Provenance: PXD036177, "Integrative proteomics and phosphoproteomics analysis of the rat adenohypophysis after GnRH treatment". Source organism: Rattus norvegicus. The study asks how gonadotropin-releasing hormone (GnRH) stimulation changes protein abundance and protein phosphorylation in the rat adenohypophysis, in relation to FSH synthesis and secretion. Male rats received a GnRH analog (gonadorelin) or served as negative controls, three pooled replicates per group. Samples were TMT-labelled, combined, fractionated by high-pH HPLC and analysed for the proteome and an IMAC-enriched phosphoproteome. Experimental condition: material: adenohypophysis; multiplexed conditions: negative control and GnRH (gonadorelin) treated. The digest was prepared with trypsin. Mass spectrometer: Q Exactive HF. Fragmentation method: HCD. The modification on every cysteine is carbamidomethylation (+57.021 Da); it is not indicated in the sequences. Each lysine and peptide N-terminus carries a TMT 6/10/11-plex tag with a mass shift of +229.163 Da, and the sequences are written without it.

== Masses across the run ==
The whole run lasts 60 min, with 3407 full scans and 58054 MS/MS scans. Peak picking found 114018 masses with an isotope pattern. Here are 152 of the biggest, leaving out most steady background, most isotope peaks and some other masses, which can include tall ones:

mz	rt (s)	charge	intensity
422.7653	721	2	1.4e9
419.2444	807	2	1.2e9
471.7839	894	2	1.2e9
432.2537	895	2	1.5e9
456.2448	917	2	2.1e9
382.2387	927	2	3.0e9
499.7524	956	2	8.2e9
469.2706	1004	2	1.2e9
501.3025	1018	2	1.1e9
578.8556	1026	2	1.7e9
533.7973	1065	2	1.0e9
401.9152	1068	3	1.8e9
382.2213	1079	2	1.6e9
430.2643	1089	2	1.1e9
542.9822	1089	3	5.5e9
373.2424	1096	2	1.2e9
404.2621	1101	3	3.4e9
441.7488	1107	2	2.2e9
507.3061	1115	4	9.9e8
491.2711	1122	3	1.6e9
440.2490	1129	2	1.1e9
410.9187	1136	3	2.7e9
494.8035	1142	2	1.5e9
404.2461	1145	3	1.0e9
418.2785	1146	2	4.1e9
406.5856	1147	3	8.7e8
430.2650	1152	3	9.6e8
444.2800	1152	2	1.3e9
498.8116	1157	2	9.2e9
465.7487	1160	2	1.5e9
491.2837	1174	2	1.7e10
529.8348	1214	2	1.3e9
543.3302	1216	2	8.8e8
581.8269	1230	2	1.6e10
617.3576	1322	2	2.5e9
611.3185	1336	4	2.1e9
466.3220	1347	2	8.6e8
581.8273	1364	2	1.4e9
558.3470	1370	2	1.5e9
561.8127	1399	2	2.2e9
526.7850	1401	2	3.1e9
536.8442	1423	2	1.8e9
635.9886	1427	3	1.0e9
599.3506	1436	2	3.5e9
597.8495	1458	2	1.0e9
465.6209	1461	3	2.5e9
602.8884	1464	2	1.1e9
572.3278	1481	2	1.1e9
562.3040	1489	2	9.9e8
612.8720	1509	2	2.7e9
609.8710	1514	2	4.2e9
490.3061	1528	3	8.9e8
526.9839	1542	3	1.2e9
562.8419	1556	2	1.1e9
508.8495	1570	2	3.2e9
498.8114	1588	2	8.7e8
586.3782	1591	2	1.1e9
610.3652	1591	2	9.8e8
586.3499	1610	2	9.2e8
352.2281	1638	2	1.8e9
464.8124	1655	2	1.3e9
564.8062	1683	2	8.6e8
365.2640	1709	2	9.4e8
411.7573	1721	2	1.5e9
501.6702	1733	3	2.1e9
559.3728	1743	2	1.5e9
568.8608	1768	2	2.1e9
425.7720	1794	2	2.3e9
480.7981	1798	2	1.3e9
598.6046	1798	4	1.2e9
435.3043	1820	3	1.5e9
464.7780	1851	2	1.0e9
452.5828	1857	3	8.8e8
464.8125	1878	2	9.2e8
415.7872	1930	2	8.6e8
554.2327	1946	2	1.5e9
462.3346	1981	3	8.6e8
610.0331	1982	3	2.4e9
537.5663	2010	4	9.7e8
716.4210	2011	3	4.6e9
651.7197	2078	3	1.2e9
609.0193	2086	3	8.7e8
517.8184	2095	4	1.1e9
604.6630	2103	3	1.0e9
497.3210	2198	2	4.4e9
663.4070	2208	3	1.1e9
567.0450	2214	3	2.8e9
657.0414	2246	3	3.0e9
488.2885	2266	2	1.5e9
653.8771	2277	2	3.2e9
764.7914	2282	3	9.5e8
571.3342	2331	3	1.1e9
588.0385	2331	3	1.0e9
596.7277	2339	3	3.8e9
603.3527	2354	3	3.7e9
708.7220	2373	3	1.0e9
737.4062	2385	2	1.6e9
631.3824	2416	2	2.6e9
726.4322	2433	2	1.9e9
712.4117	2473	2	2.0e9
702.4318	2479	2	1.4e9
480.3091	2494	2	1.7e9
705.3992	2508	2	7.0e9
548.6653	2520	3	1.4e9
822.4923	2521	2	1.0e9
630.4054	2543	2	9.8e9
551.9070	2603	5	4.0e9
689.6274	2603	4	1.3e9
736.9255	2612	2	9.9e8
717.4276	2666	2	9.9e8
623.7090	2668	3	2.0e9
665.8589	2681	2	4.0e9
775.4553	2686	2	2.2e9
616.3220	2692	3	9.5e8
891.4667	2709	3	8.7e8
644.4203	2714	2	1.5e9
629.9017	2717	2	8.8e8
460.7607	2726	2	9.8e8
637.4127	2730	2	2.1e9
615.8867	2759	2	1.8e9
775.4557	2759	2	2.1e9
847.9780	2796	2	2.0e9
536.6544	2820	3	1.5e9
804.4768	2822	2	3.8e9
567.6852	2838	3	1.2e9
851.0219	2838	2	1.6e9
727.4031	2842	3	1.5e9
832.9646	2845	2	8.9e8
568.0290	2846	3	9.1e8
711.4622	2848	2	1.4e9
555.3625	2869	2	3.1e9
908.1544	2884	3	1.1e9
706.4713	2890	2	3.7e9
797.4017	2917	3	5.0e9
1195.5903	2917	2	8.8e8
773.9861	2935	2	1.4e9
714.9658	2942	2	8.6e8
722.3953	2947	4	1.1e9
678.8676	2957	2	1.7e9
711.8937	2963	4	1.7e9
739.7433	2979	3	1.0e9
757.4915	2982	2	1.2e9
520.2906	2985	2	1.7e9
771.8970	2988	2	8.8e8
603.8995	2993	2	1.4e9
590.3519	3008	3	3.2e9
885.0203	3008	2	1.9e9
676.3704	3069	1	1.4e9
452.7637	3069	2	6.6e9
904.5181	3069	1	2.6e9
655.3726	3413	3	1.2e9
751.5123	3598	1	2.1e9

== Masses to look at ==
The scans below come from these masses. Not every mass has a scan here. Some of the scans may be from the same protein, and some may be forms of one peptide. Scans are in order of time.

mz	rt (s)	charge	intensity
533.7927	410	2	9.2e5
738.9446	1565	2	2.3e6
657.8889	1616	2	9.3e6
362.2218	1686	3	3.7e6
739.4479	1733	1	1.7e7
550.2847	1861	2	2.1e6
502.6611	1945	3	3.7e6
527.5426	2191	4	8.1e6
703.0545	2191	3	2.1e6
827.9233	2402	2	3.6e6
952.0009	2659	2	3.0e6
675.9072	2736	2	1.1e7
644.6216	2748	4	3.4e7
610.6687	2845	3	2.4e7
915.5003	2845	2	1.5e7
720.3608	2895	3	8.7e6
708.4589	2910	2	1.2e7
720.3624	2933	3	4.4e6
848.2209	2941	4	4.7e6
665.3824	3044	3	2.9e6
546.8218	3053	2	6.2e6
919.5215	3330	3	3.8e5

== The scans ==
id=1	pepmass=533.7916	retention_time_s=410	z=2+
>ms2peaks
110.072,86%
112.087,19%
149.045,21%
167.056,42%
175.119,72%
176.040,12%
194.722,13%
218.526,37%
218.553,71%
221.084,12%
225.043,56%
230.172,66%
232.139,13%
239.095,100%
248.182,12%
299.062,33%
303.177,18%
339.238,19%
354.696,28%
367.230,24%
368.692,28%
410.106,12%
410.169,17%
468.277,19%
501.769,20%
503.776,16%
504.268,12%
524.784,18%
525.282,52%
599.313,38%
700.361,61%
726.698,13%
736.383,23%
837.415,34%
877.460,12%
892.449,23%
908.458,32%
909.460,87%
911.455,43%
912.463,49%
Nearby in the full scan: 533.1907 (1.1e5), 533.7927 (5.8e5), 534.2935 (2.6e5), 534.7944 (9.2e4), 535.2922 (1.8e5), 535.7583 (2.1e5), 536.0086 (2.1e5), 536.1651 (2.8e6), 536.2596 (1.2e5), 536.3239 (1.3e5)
Peptide call: HTMHVGR (99%)
From: CDC42 effector protein (Rho GTPase binding) 4 (Predicted), isoform CRA_a (Cdc42ep4, A0A8I5Y758)
What each peak is: 110.07 -> imm(H), 112.09 -> imm(R-NH3), 175.12 -> y1, 230.17 -> cleaved tag, 232.14 -> y2, 339.24 -> a1, 367.23 -> b1, 368.69 -> b4++, 468.28 -> b2, 524.78 -> p-H2O++, 525.28 -> p-NH3++, 599.31 -> b3, 700.36 -> y6, 736.38 -> b4, 892.45 -> b6

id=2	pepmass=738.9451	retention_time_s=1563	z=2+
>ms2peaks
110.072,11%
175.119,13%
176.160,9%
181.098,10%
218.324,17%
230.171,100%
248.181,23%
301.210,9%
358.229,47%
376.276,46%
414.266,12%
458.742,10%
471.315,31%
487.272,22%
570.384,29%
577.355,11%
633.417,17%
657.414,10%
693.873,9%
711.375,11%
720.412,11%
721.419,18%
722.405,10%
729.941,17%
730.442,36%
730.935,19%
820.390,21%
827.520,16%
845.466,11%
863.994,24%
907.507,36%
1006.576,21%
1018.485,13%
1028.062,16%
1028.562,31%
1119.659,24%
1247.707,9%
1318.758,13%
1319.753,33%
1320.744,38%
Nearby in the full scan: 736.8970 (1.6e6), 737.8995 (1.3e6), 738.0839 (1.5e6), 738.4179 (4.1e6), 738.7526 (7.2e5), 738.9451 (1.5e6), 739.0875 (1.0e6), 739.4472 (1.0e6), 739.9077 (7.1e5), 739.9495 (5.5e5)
Peptide call: QLVSGSVNSK (99%)
From: CDC42 effector protein (Rho GTPase binding) 4 (Predicted), isoform CRA_a (Cdc42ep4, A0A8I5Y758)
What each peak is: 230.17 -> cleaved tag, 358.23 -> b1, 376.28 -> y1, 471.32 -> b2, 570.38 -> b3, 577.36 -> y3, 657.41 -> b4, 729.94 -> p-H2O++, 907.51 -> y7, 1006.58 -> y8, 1119.66 -> y9

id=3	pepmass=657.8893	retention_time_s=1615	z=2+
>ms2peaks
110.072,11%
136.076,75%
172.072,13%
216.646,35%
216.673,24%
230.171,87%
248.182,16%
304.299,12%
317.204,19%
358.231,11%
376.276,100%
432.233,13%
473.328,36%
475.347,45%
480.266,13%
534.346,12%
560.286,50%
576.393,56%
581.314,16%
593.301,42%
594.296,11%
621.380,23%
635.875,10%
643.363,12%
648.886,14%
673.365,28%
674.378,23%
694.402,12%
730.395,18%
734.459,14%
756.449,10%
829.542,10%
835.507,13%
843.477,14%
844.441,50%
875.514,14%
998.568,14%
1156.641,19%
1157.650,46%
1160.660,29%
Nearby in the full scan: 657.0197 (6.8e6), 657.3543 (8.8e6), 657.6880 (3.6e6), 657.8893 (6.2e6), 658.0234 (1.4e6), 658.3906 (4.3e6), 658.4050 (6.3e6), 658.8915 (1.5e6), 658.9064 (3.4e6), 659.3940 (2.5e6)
Peptide call: SYTLSGTK (99%)
From: Glutaryl-CoA dehydrogenase, mitochondrial (Gcdh, A6IY64)
What each peak is: 136.08 -> imm(Y), 230.17 -> cleaved tag, 317.20 -> b1, 376.28 -> y1, 480.27 -> b2, 534.35 -> y3, 581.31 -> b3, 621.38 -> y4, 648.89 -> p-H2O++, 694.40 -> b4, 734.46 -> y5, 835.51 -> y6, 998.57 -> y7
Apparently also in the isolation window: SDGAIGNYSGGGQTVK (3+), giving 432.23 -> b2, 475.35 -> y2, 560.29 -> b4, 576.39 -> y3, 730.40 -> b6, 844.44 -> b7, 875.51 -> y7

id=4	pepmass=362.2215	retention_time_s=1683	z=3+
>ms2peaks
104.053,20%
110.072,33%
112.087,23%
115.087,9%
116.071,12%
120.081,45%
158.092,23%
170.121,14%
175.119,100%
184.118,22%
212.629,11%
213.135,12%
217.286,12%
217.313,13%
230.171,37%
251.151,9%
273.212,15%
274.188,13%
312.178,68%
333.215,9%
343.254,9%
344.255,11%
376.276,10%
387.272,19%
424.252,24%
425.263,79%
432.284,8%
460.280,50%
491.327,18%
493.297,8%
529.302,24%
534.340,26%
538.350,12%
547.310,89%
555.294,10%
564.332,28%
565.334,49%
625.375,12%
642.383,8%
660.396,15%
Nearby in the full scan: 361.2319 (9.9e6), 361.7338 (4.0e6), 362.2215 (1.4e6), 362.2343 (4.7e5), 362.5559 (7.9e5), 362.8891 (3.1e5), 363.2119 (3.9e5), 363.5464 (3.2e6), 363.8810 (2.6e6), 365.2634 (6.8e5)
Peptide call: MVSIIHR (99%)
From: PBX homeobox 2 (Pbx2, A0ABZ3NN70)
What each peak is: 104.05 -> imm(M), 110.07 -> imm(H), 112.09 -> imm(R-NH3), 158.09 -> y1-NH3, 175.12 -> y1, 213.14 -> y3++, 230.17 -> cleaved tag, 251.15 -> internal IH, 312.18 -> y2, 333.22 -> a1, 425.26 -> y3, 432.28 -> a2, 460.28 -> b2, 529.30 -> b3-H2O, 538.35 -> y4, 547.31 -> b3, 625.38 -> y5, 642.38 -> b4-H2O, 660.40 -> b4

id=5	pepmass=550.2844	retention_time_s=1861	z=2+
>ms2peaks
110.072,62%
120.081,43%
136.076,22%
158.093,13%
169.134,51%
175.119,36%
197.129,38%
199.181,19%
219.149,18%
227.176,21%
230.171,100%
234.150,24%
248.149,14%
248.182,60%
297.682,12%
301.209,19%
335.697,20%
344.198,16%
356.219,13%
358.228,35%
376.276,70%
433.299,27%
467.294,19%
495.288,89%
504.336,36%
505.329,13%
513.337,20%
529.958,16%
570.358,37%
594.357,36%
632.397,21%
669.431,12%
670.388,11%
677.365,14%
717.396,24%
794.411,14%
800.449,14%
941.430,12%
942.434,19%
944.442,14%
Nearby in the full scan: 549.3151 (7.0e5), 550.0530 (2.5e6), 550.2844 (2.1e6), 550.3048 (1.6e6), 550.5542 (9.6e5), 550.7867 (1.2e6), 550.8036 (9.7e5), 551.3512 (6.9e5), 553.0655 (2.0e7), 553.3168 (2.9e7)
Peptide call: AMFTGGMR (90%)
From: Kelch-like family member 26 (Klhl26, A0ABK0LIM8)
What each peak is: 120.08 -> imm(F), 158.09 -> y1-NH3, 175.12 -> y1, 230.17 -> cleaved tag, 301.21 -> b1, 794.41 -> b6

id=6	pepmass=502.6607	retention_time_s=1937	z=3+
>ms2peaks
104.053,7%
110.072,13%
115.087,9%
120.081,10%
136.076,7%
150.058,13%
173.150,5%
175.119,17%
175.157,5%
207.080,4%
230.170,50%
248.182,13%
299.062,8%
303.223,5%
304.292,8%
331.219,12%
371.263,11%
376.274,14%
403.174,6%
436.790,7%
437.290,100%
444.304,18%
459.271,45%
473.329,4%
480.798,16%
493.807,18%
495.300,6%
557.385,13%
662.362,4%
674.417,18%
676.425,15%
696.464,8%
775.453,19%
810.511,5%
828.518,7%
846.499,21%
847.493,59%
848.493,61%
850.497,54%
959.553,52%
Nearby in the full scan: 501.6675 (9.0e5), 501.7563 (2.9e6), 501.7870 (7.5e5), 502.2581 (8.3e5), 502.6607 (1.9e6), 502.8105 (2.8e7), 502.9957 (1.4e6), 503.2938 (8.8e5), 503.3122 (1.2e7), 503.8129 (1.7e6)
Peptide call: no confident match

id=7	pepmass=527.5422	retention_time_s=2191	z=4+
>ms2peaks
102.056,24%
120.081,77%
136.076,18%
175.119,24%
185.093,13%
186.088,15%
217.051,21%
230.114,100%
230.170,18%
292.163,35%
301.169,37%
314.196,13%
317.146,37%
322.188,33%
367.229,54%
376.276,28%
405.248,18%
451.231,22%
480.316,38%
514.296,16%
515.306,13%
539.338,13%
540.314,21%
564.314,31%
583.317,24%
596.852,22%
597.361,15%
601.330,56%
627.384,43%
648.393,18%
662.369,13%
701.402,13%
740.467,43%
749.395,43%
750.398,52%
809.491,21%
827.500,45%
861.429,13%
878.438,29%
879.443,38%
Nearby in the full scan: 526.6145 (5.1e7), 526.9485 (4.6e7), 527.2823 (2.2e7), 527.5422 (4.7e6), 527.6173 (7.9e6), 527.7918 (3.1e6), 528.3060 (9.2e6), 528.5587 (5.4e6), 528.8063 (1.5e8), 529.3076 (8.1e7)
Peptide call: KYEEALMAAEISHR with an M+1 precursor (25%) or SPSRPLPEVMDEYK with an M+1 precursor (15%) or other (60%)
Different peptides fit this precursor.
From: Vacuolar protein sorting-associated protein 41 homolog (Vps41, A0A8I5ZWM9), if the peptide is right
What each peak is for the first candidate: 102.06 -> imm(E), 136.08 -> imm(Y), 175.12 -> y1, 230.17 -> cleaved tag, 367.23 -> b2-NH3++, 540.31 -> b5++, 596.85 -> b6++, 662.37 -> b7++

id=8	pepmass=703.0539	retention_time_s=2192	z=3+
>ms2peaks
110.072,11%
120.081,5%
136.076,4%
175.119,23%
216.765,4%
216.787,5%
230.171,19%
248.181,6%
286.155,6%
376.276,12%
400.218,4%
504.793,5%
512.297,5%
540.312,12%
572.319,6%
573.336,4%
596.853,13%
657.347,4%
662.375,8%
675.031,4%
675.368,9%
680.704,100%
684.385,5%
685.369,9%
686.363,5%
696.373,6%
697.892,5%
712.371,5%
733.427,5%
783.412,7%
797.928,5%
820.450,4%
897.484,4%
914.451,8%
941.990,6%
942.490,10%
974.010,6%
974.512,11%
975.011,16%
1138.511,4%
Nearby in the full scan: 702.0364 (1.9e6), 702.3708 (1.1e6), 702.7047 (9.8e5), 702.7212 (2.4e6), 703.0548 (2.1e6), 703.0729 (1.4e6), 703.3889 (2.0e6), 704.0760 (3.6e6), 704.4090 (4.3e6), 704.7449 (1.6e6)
Peptide call: KYEEALMAAEISHR with an M+1 precursor (99%)
From: Vacuolar protein sorting-associated protein 41 homolog (Vps41, A0A8I5ZWM9)
What each peak is: 110.07 -> imm(H), 136.08 -> imm(Y), 175.12 -> y1, 230.17 -> cleaved tag, 504.79 -> b4++, 512.30 -> y4, 540.31 -> b5++, 596.85 -> b6++, 662.38 -> b7++, 697.89 -> b8++, 712.37 -> y6, 783.41 -> y7, 797.93 -> b10++, 914.45 -> y8

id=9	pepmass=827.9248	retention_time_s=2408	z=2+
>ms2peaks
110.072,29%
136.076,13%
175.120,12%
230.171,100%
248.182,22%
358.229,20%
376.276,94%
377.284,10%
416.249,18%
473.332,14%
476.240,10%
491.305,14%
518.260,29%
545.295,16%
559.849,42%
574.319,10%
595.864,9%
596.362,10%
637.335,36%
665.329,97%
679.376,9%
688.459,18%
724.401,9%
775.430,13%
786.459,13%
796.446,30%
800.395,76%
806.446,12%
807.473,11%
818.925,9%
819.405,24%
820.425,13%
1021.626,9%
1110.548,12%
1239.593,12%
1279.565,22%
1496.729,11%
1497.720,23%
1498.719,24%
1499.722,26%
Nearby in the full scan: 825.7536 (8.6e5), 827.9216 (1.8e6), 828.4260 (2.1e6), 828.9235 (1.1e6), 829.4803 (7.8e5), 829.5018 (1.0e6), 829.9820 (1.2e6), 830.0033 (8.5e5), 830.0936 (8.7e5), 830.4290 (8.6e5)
Peptide call: WENCMTIDK (99%)
From: Plasma alpha-L-fucosidase (Fuca2, Q6AYS4)
What each peak is: 230.17 -> cleaved tag, 376.28 -> y1, 416.25 -> b1, 491.31 -> y2, 545.30 -> b2, 819.41 -> p-NH3++, 1110.55 -> y7, 1239.59 -> y8, 1279.57 -> b8

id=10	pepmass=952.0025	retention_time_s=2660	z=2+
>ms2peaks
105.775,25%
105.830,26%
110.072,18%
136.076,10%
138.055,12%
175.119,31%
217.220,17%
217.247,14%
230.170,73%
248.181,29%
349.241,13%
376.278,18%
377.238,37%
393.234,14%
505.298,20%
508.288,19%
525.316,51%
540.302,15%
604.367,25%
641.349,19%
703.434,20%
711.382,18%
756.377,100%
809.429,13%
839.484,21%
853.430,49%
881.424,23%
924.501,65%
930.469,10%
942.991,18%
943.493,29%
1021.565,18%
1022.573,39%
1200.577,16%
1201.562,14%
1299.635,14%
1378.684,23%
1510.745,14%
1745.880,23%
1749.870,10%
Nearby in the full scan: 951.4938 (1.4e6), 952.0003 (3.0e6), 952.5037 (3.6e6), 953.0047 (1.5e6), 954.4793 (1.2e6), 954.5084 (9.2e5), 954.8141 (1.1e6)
Peptide call: FQVVSCIEGEPGPVR (99%)
From: Katanin p80 WD40 repeat-containing subunit B1 (Katnb1, A0A0G2JX20)
What each peak is: 175.12 -> y1, 230.17 -> cleaved tag, 349.24 -> a1, 377.24 -> b1, 505.30 -> b2, 508.29 -> y5-NH3, 525.32 -> y5, 604.37 -> b3, 703.43 -> b4, 711.38 -> y7, 942.99 -> p-H2O++, 943.49 -> p-NH3++, 1200.58 -> y11, 1299.64 -> y12, 1378.68 -> b10

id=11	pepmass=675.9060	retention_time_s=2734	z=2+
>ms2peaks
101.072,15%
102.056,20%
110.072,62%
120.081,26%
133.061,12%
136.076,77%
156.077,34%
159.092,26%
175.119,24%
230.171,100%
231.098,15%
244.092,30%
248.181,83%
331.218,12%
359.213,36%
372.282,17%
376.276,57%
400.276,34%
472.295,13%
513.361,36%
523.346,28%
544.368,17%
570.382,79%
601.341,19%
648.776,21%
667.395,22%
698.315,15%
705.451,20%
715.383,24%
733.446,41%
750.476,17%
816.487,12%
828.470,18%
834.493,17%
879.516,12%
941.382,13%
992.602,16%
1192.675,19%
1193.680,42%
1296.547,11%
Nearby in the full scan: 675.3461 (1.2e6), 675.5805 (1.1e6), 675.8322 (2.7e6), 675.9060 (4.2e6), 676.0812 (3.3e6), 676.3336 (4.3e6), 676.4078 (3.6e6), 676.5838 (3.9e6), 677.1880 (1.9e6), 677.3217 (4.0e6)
Peptide call: ELENIFK (99%)
From: Complement component C7 (C7, A0ABK0M8W6)
What each peak is: 102.06 -> imm(E), 120.08 -> imm(F), 230.17 -> cleaved tag, 331.22 -> a1, 359.21 -> b1, 376.28 -> y1, 472.30 -> b2, 523.35 -> y2, 601.34 -> b3, 667.40 -> p-NH3++, 715.38 -> b4, 733.45 -> y4-NH3, 750.48 -> y4, 828.47 -> b5, 879.52 -> y5, 992.60 -> y6

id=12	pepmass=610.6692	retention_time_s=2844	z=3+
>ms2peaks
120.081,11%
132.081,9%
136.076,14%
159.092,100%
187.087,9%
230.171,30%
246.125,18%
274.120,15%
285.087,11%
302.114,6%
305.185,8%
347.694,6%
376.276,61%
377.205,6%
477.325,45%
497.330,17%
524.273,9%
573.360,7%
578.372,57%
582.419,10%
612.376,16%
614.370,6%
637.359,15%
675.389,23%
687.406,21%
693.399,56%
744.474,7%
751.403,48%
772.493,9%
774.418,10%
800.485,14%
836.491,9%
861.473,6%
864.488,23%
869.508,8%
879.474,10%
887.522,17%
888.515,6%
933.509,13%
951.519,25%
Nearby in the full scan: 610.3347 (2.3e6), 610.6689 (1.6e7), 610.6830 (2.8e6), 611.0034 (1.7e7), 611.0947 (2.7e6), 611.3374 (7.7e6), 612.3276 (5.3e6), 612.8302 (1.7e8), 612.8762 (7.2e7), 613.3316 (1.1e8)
Peptide call: M[Oxidation]FIGGLSWDTTK (99%)
From: Heterogeneous nuclear ribonucleoprotein D0 (Hnrnpd, Q9JJ54)
What each peak is: 120.08 -> imm(F), 159.09 -> imm(W), 230.17 -> cleaved tag, 246.13 -> internal SW-CO, 274.12 -> internal SW, 302.11 -> internal WD, 376.28 -> y1, 377.21 -> b1, 477.33 -> y2, 524.27 -> b2, 573.36 -> b3-CH4SO, 578.37 -> y3, 637.36 -> b3, 675.39 -> y4-H2O, 687.41 -> b5-CH4SO, 693.40 -> y4, 751.40 -> b5, 800.49 -> b6-CH4SO, 836.49 -> a6, 861.47 -> y5-H2O, 864.49 -> b6, 879.47 -> y5, 887.52 -> b7-CH4SO, 933.51 -> b7-H2O, 951.52 -> b7

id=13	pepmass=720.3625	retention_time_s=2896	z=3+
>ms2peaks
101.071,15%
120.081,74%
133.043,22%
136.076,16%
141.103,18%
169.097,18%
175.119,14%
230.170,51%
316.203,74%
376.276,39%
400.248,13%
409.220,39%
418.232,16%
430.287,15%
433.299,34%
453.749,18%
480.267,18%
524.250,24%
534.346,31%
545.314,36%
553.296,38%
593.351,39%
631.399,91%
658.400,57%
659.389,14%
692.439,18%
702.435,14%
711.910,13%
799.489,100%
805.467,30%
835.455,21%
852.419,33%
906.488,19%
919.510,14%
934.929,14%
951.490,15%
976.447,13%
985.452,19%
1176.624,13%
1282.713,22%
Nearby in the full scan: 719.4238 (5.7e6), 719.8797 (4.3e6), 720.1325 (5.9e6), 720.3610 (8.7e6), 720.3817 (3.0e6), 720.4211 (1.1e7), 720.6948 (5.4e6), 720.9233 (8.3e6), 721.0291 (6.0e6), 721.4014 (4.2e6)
Peptide call: SLDLFNCEVTNLN[Deamidated]AYR (98%)
From: Acidic leucine-rich nuclear phosphoprotein 32 family member A (Anp32a, P49911)
What each peak is: 120.08 -> imm(F), 133.04 -> imm(C(cam)), 136.08 -> imm(Y), 175.12 -> y1, 230.17 -> cleaved tag, 409.22 -> y3, 430.29 -> b2, 524.25 -> y4, 545.31 -> b3, 658.40 -> b4, 805.47 -> b5, 852.42 -> y7, 919.51 -> b6, 951.49 -> y8

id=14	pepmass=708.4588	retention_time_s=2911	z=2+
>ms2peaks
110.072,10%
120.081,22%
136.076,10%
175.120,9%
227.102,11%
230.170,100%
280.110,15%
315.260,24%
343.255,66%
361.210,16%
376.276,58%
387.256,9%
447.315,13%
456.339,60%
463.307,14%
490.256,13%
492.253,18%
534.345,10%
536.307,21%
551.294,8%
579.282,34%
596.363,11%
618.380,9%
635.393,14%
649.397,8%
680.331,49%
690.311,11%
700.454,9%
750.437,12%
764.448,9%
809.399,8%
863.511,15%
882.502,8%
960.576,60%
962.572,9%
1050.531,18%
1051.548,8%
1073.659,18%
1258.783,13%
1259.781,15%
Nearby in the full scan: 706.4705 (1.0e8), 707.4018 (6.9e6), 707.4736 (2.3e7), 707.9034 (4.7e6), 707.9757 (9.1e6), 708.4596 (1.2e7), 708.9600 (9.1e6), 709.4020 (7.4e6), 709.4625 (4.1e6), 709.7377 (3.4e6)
Peptide call: ILPLTICK (99%)
From: Complement component C7 (C7, A0ABK0M8W6)
What each peak is: 230.17 -> cleaved tag, 315.26 -> a1, 343.26 -> b1, 376.28 -> y1, 456.34 -> b2, 536.31 -> y2, 649.40 -> y3, 750.44 -> y4, 960.58 -> y6, 1073.66 -> y7

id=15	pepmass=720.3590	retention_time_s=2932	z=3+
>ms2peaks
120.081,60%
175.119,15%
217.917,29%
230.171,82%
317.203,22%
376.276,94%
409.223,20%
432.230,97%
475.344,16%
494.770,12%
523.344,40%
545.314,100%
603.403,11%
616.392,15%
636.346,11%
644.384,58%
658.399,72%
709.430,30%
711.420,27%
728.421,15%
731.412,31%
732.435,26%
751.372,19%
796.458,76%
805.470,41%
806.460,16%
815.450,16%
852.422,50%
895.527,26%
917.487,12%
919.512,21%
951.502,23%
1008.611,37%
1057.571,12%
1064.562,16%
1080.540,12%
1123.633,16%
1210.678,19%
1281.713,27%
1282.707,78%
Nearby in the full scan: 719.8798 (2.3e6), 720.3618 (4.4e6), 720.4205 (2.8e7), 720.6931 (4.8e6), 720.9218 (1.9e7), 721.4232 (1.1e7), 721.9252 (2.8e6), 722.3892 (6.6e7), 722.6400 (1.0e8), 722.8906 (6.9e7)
Same precursor as scan 13. A modification may sit on another residue here, which would move the fragments between the two sites. The peaks in common include that scan's b3, b4, b5, b6, y1, y3, y7 and y8.
Peptide call: SLDLFNCEVTN[Deamidated]LNAYR (85%) or SLDLFNCEVTNLN[Deamidated]AYR (10%)
The peaks do not settle the modification site.
From: Acidic leucine-rich nuclear phosphoprotein 32 family member A (Anp32a, P49911)
What each peak is for the first candidate: 120.08 -> imm(F), 175.12 -> y1, 230.17 -> cleaved tag, 317.20 -> b1, 409.22 -> y3, 545.31 -> b3, 636.35 -> y5, 658.40 -> b4, 751.37 -> y6, 805.47 -> b5, 852.42 -> y7, 919.51 -> b6, 951.50 -> y8, 1080.54 -> y9

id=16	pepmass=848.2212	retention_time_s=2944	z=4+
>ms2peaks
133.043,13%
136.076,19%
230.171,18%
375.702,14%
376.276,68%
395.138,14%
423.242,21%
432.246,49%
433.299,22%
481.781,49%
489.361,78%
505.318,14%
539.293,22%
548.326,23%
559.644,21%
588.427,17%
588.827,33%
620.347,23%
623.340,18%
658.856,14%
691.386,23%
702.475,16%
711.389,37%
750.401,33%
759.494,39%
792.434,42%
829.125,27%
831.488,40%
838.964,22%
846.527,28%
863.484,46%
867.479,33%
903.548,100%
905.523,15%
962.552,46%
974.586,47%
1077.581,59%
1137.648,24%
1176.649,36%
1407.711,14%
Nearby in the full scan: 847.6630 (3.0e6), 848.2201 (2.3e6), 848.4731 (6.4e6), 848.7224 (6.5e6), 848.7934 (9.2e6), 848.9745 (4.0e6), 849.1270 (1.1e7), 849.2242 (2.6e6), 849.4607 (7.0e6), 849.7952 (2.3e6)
Peptide call: SSRPVFDWKDPLVLEEQLTADEK (90%)
From: Glutaryl-CoA dehydrogenase, mitochondrial (Gcdh, A6IY64)
What each peak is: 230.17 -> cleaved tag, 376.28 -> y1, 505.32 -> y2, 559.64 -> b10+++, 620.35 -> y3, 691.39 -> y4, 792.43 -> y5, 829.13 -> b17+++, 838.96 -> b10++, 905.52 -> y6
Apparently also in the isolation window: SFANTLVDVCAYAGSGNVLK (3+), giving 489.36 -> y2, 588.43 -> y3, 702.48 -> y4, 750.40 -> b5, 759.49 -> y5, 846.53 -> y6, 863.48 -> b6, 903.55 -> y7, 962.55 -> b7, 974.59 -> y8, 1077.58 -> b8, 1137.65 -> y9, 1176.65 -> b9, 1407.71 -> b11

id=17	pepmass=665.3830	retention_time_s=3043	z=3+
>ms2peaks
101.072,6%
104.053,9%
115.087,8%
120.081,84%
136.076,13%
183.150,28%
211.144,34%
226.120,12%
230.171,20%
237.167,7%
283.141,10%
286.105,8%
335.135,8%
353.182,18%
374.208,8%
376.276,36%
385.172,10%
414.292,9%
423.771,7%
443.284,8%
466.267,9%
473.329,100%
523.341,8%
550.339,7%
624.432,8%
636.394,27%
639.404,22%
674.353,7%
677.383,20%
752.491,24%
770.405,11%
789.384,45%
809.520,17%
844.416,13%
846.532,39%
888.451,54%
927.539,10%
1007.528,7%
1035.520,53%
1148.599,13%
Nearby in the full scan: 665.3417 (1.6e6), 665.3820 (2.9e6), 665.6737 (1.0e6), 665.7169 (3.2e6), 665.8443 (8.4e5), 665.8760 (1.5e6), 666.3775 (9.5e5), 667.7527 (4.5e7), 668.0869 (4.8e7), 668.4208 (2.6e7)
Peptide call: SIEDDVFIPLYPK (99%)
From: GC-rich sequence DNA-binding factor 2 (Gcfc2, A0A8I6AVA2)
What each peak is: 120.08 -> imm(F), 136.08 -> imm(Y), 183.15 -> internal IP-CO, 211.14 -> internal IP, 230.17 -> cleaved tag, 237.17 -> y2++, 374.21 -> internal PLY, 376.28 -> y1, 423.77 -> y5++, 473.33 -> y2, 636.39 -> y3, 674.35 -> b4, 789.38 -> b5, 846.53 -> y5, 888.45 -> b6, 1007.53 -> a7, 1035.52 -> b7, 1148.60 -> b8

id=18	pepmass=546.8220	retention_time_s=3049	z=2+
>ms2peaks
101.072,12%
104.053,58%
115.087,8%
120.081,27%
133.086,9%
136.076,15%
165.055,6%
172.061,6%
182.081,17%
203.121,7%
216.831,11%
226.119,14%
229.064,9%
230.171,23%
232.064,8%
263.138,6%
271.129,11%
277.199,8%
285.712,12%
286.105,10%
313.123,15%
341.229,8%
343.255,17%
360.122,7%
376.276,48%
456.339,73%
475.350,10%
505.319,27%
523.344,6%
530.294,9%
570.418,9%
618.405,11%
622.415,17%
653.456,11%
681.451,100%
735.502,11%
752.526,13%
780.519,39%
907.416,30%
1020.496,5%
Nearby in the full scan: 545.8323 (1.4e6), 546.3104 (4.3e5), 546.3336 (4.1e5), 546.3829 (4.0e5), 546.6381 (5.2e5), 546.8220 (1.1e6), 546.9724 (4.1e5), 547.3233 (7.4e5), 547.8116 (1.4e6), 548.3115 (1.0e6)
Peptide call: LLPQVMY (98%)
From: Acidic leucine-rich nuclear phosphoprotein 32 family member A (Anp32a, P49911)
What each peak is: 101.07 -> imm(Q), 104.05 -> imm(M), 136.08 -> imm(Y), 182.08 -> y1, 226.12 -> internal PQ, 230.17 -> cleaved tag, 313.12 -> y2, 343.26 -> b1, 456.34 -> b2, 653.46 -> a4, 681.45 -> b4, 752.53 -> a5, 780.52 -> b5

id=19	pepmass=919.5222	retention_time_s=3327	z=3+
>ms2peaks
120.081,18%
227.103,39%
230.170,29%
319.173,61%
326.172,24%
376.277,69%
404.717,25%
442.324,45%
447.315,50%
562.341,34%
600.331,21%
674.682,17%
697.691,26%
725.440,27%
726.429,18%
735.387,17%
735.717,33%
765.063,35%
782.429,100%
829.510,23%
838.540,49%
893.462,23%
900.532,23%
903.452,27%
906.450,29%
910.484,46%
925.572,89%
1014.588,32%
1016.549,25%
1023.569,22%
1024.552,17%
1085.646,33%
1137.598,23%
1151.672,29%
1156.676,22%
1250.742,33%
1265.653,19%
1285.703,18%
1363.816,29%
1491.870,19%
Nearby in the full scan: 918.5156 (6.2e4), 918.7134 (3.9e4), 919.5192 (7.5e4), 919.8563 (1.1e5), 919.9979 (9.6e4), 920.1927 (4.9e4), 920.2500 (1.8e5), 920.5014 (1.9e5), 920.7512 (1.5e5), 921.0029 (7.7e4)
Peptide call: VLPWLSPEVLQQNLQGYDAK (99%)
From: STE20-related kinase adapter protein alpha (Strada, Q7TNZ6)
What each peak is: 227.10 -> internal PE, 230.17 -> cleaved tag, 326.17 -> internal PEV, 376.28 -> y1, 442.32 -> b2, 447.32 -> y2, 562.34 -> y3, 782.43 -> y5, 838.54 -> b5, 893.46 -> y6-NH3, 910.48 -> y6, 925.57 -> b6, 1016.55 -> y16++, 1023.57 -> y7, 1137.60 -> y8, 1151.67 -> b8, 1250.74 -> b9, 1265.65 -> y9, 1363.82 -> b10, 1491.87 -> b11

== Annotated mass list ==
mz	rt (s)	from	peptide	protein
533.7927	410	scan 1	HTMHVGR	Cdc42ep4
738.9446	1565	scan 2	QLVSGSVNSK	Cdc42ep4
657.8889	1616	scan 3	SYTLSGTK	Gcdh
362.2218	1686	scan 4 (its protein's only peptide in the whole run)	MVSIIHR	Pbx2 (rests on one peptide)
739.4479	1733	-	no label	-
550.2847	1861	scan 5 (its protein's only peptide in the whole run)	AMFTGGMR	Klhl26 (rests on one peptide)
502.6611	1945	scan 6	no label	-
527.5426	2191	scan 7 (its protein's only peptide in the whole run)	KYEEALMAAEISHR with an M+1 precursor (only a guess)	Vps41, if the peptide is right (rests on one peptide)
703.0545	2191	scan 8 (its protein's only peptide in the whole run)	KYEEALMAAEISHR with an M+1 precursor	Vps41 (rests on one peptide)
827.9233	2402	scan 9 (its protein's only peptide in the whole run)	WENCMTIDK	Fuca2 (rests on one peptide)
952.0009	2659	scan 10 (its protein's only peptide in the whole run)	FQVVSCIEGEPGPVR	Katnb1 (rests on one peptide)
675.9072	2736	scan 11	ELENIFK	Complement component C7 (A0ABK0M8W6)
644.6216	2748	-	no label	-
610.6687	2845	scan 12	M[Oxidation]FIGGLSWDTTK	Hnrnpd
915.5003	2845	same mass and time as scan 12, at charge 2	M[Oxidation]FIGGLSWDTTK	Hnrnpd
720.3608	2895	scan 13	SLDLFNCEVTNLN[Deamidated]AYR	Anp32a
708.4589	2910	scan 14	ILPLTICK	Complement component C7 (A0ABK0M8W6)
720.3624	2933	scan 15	SLDLFNCEVTN[Deamidated]LNAYR (site uncertain)	Anp32a
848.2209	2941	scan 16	SSRPVFDWKDPLVLEEQLTADEK	Gcdh
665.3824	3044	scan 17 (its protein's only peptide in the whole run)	SIEDDVFIPLYPK	Gcfc2 (rests on one peptide)
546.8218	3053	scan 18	LLPQVMY	Anp32a
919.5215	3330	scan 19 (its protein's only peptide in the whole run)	VLPWLSPEVLQQNLQGYDAK	Strada (rests on one peptide)

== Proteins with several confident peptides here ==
- Scans 1 and 2: 2 peptides of CDC42 effector protein (Rho GTPase binding) 4 (Predicted), isoform CRA_a (Cdc42ep4, A0A8I5Y758). These scans cover residues 6-15 and 36-42 of its 350 residues.
- Scans 3 and 16: 2 peptides of Glutaryl-CoA dehydrogenase, mitochondrial (Gcdh, A6IY64). These scans cover residues 52-74 and 212-219 of its 447 residues.
- Scans 11 and 14: 2 peptides of Complement component C7 (C7, A0ABK0M8W6). These scans cover residues 335-341 and 718-725 of its 824 residues.
- Scans 13, 15 and 18: 2 peptides of Acidic leucine-rich nuclear phosphoprotein 32 family member A (Anp32a, P49911). These scans cover residues 117-132 and 138-144 of its 247 residues.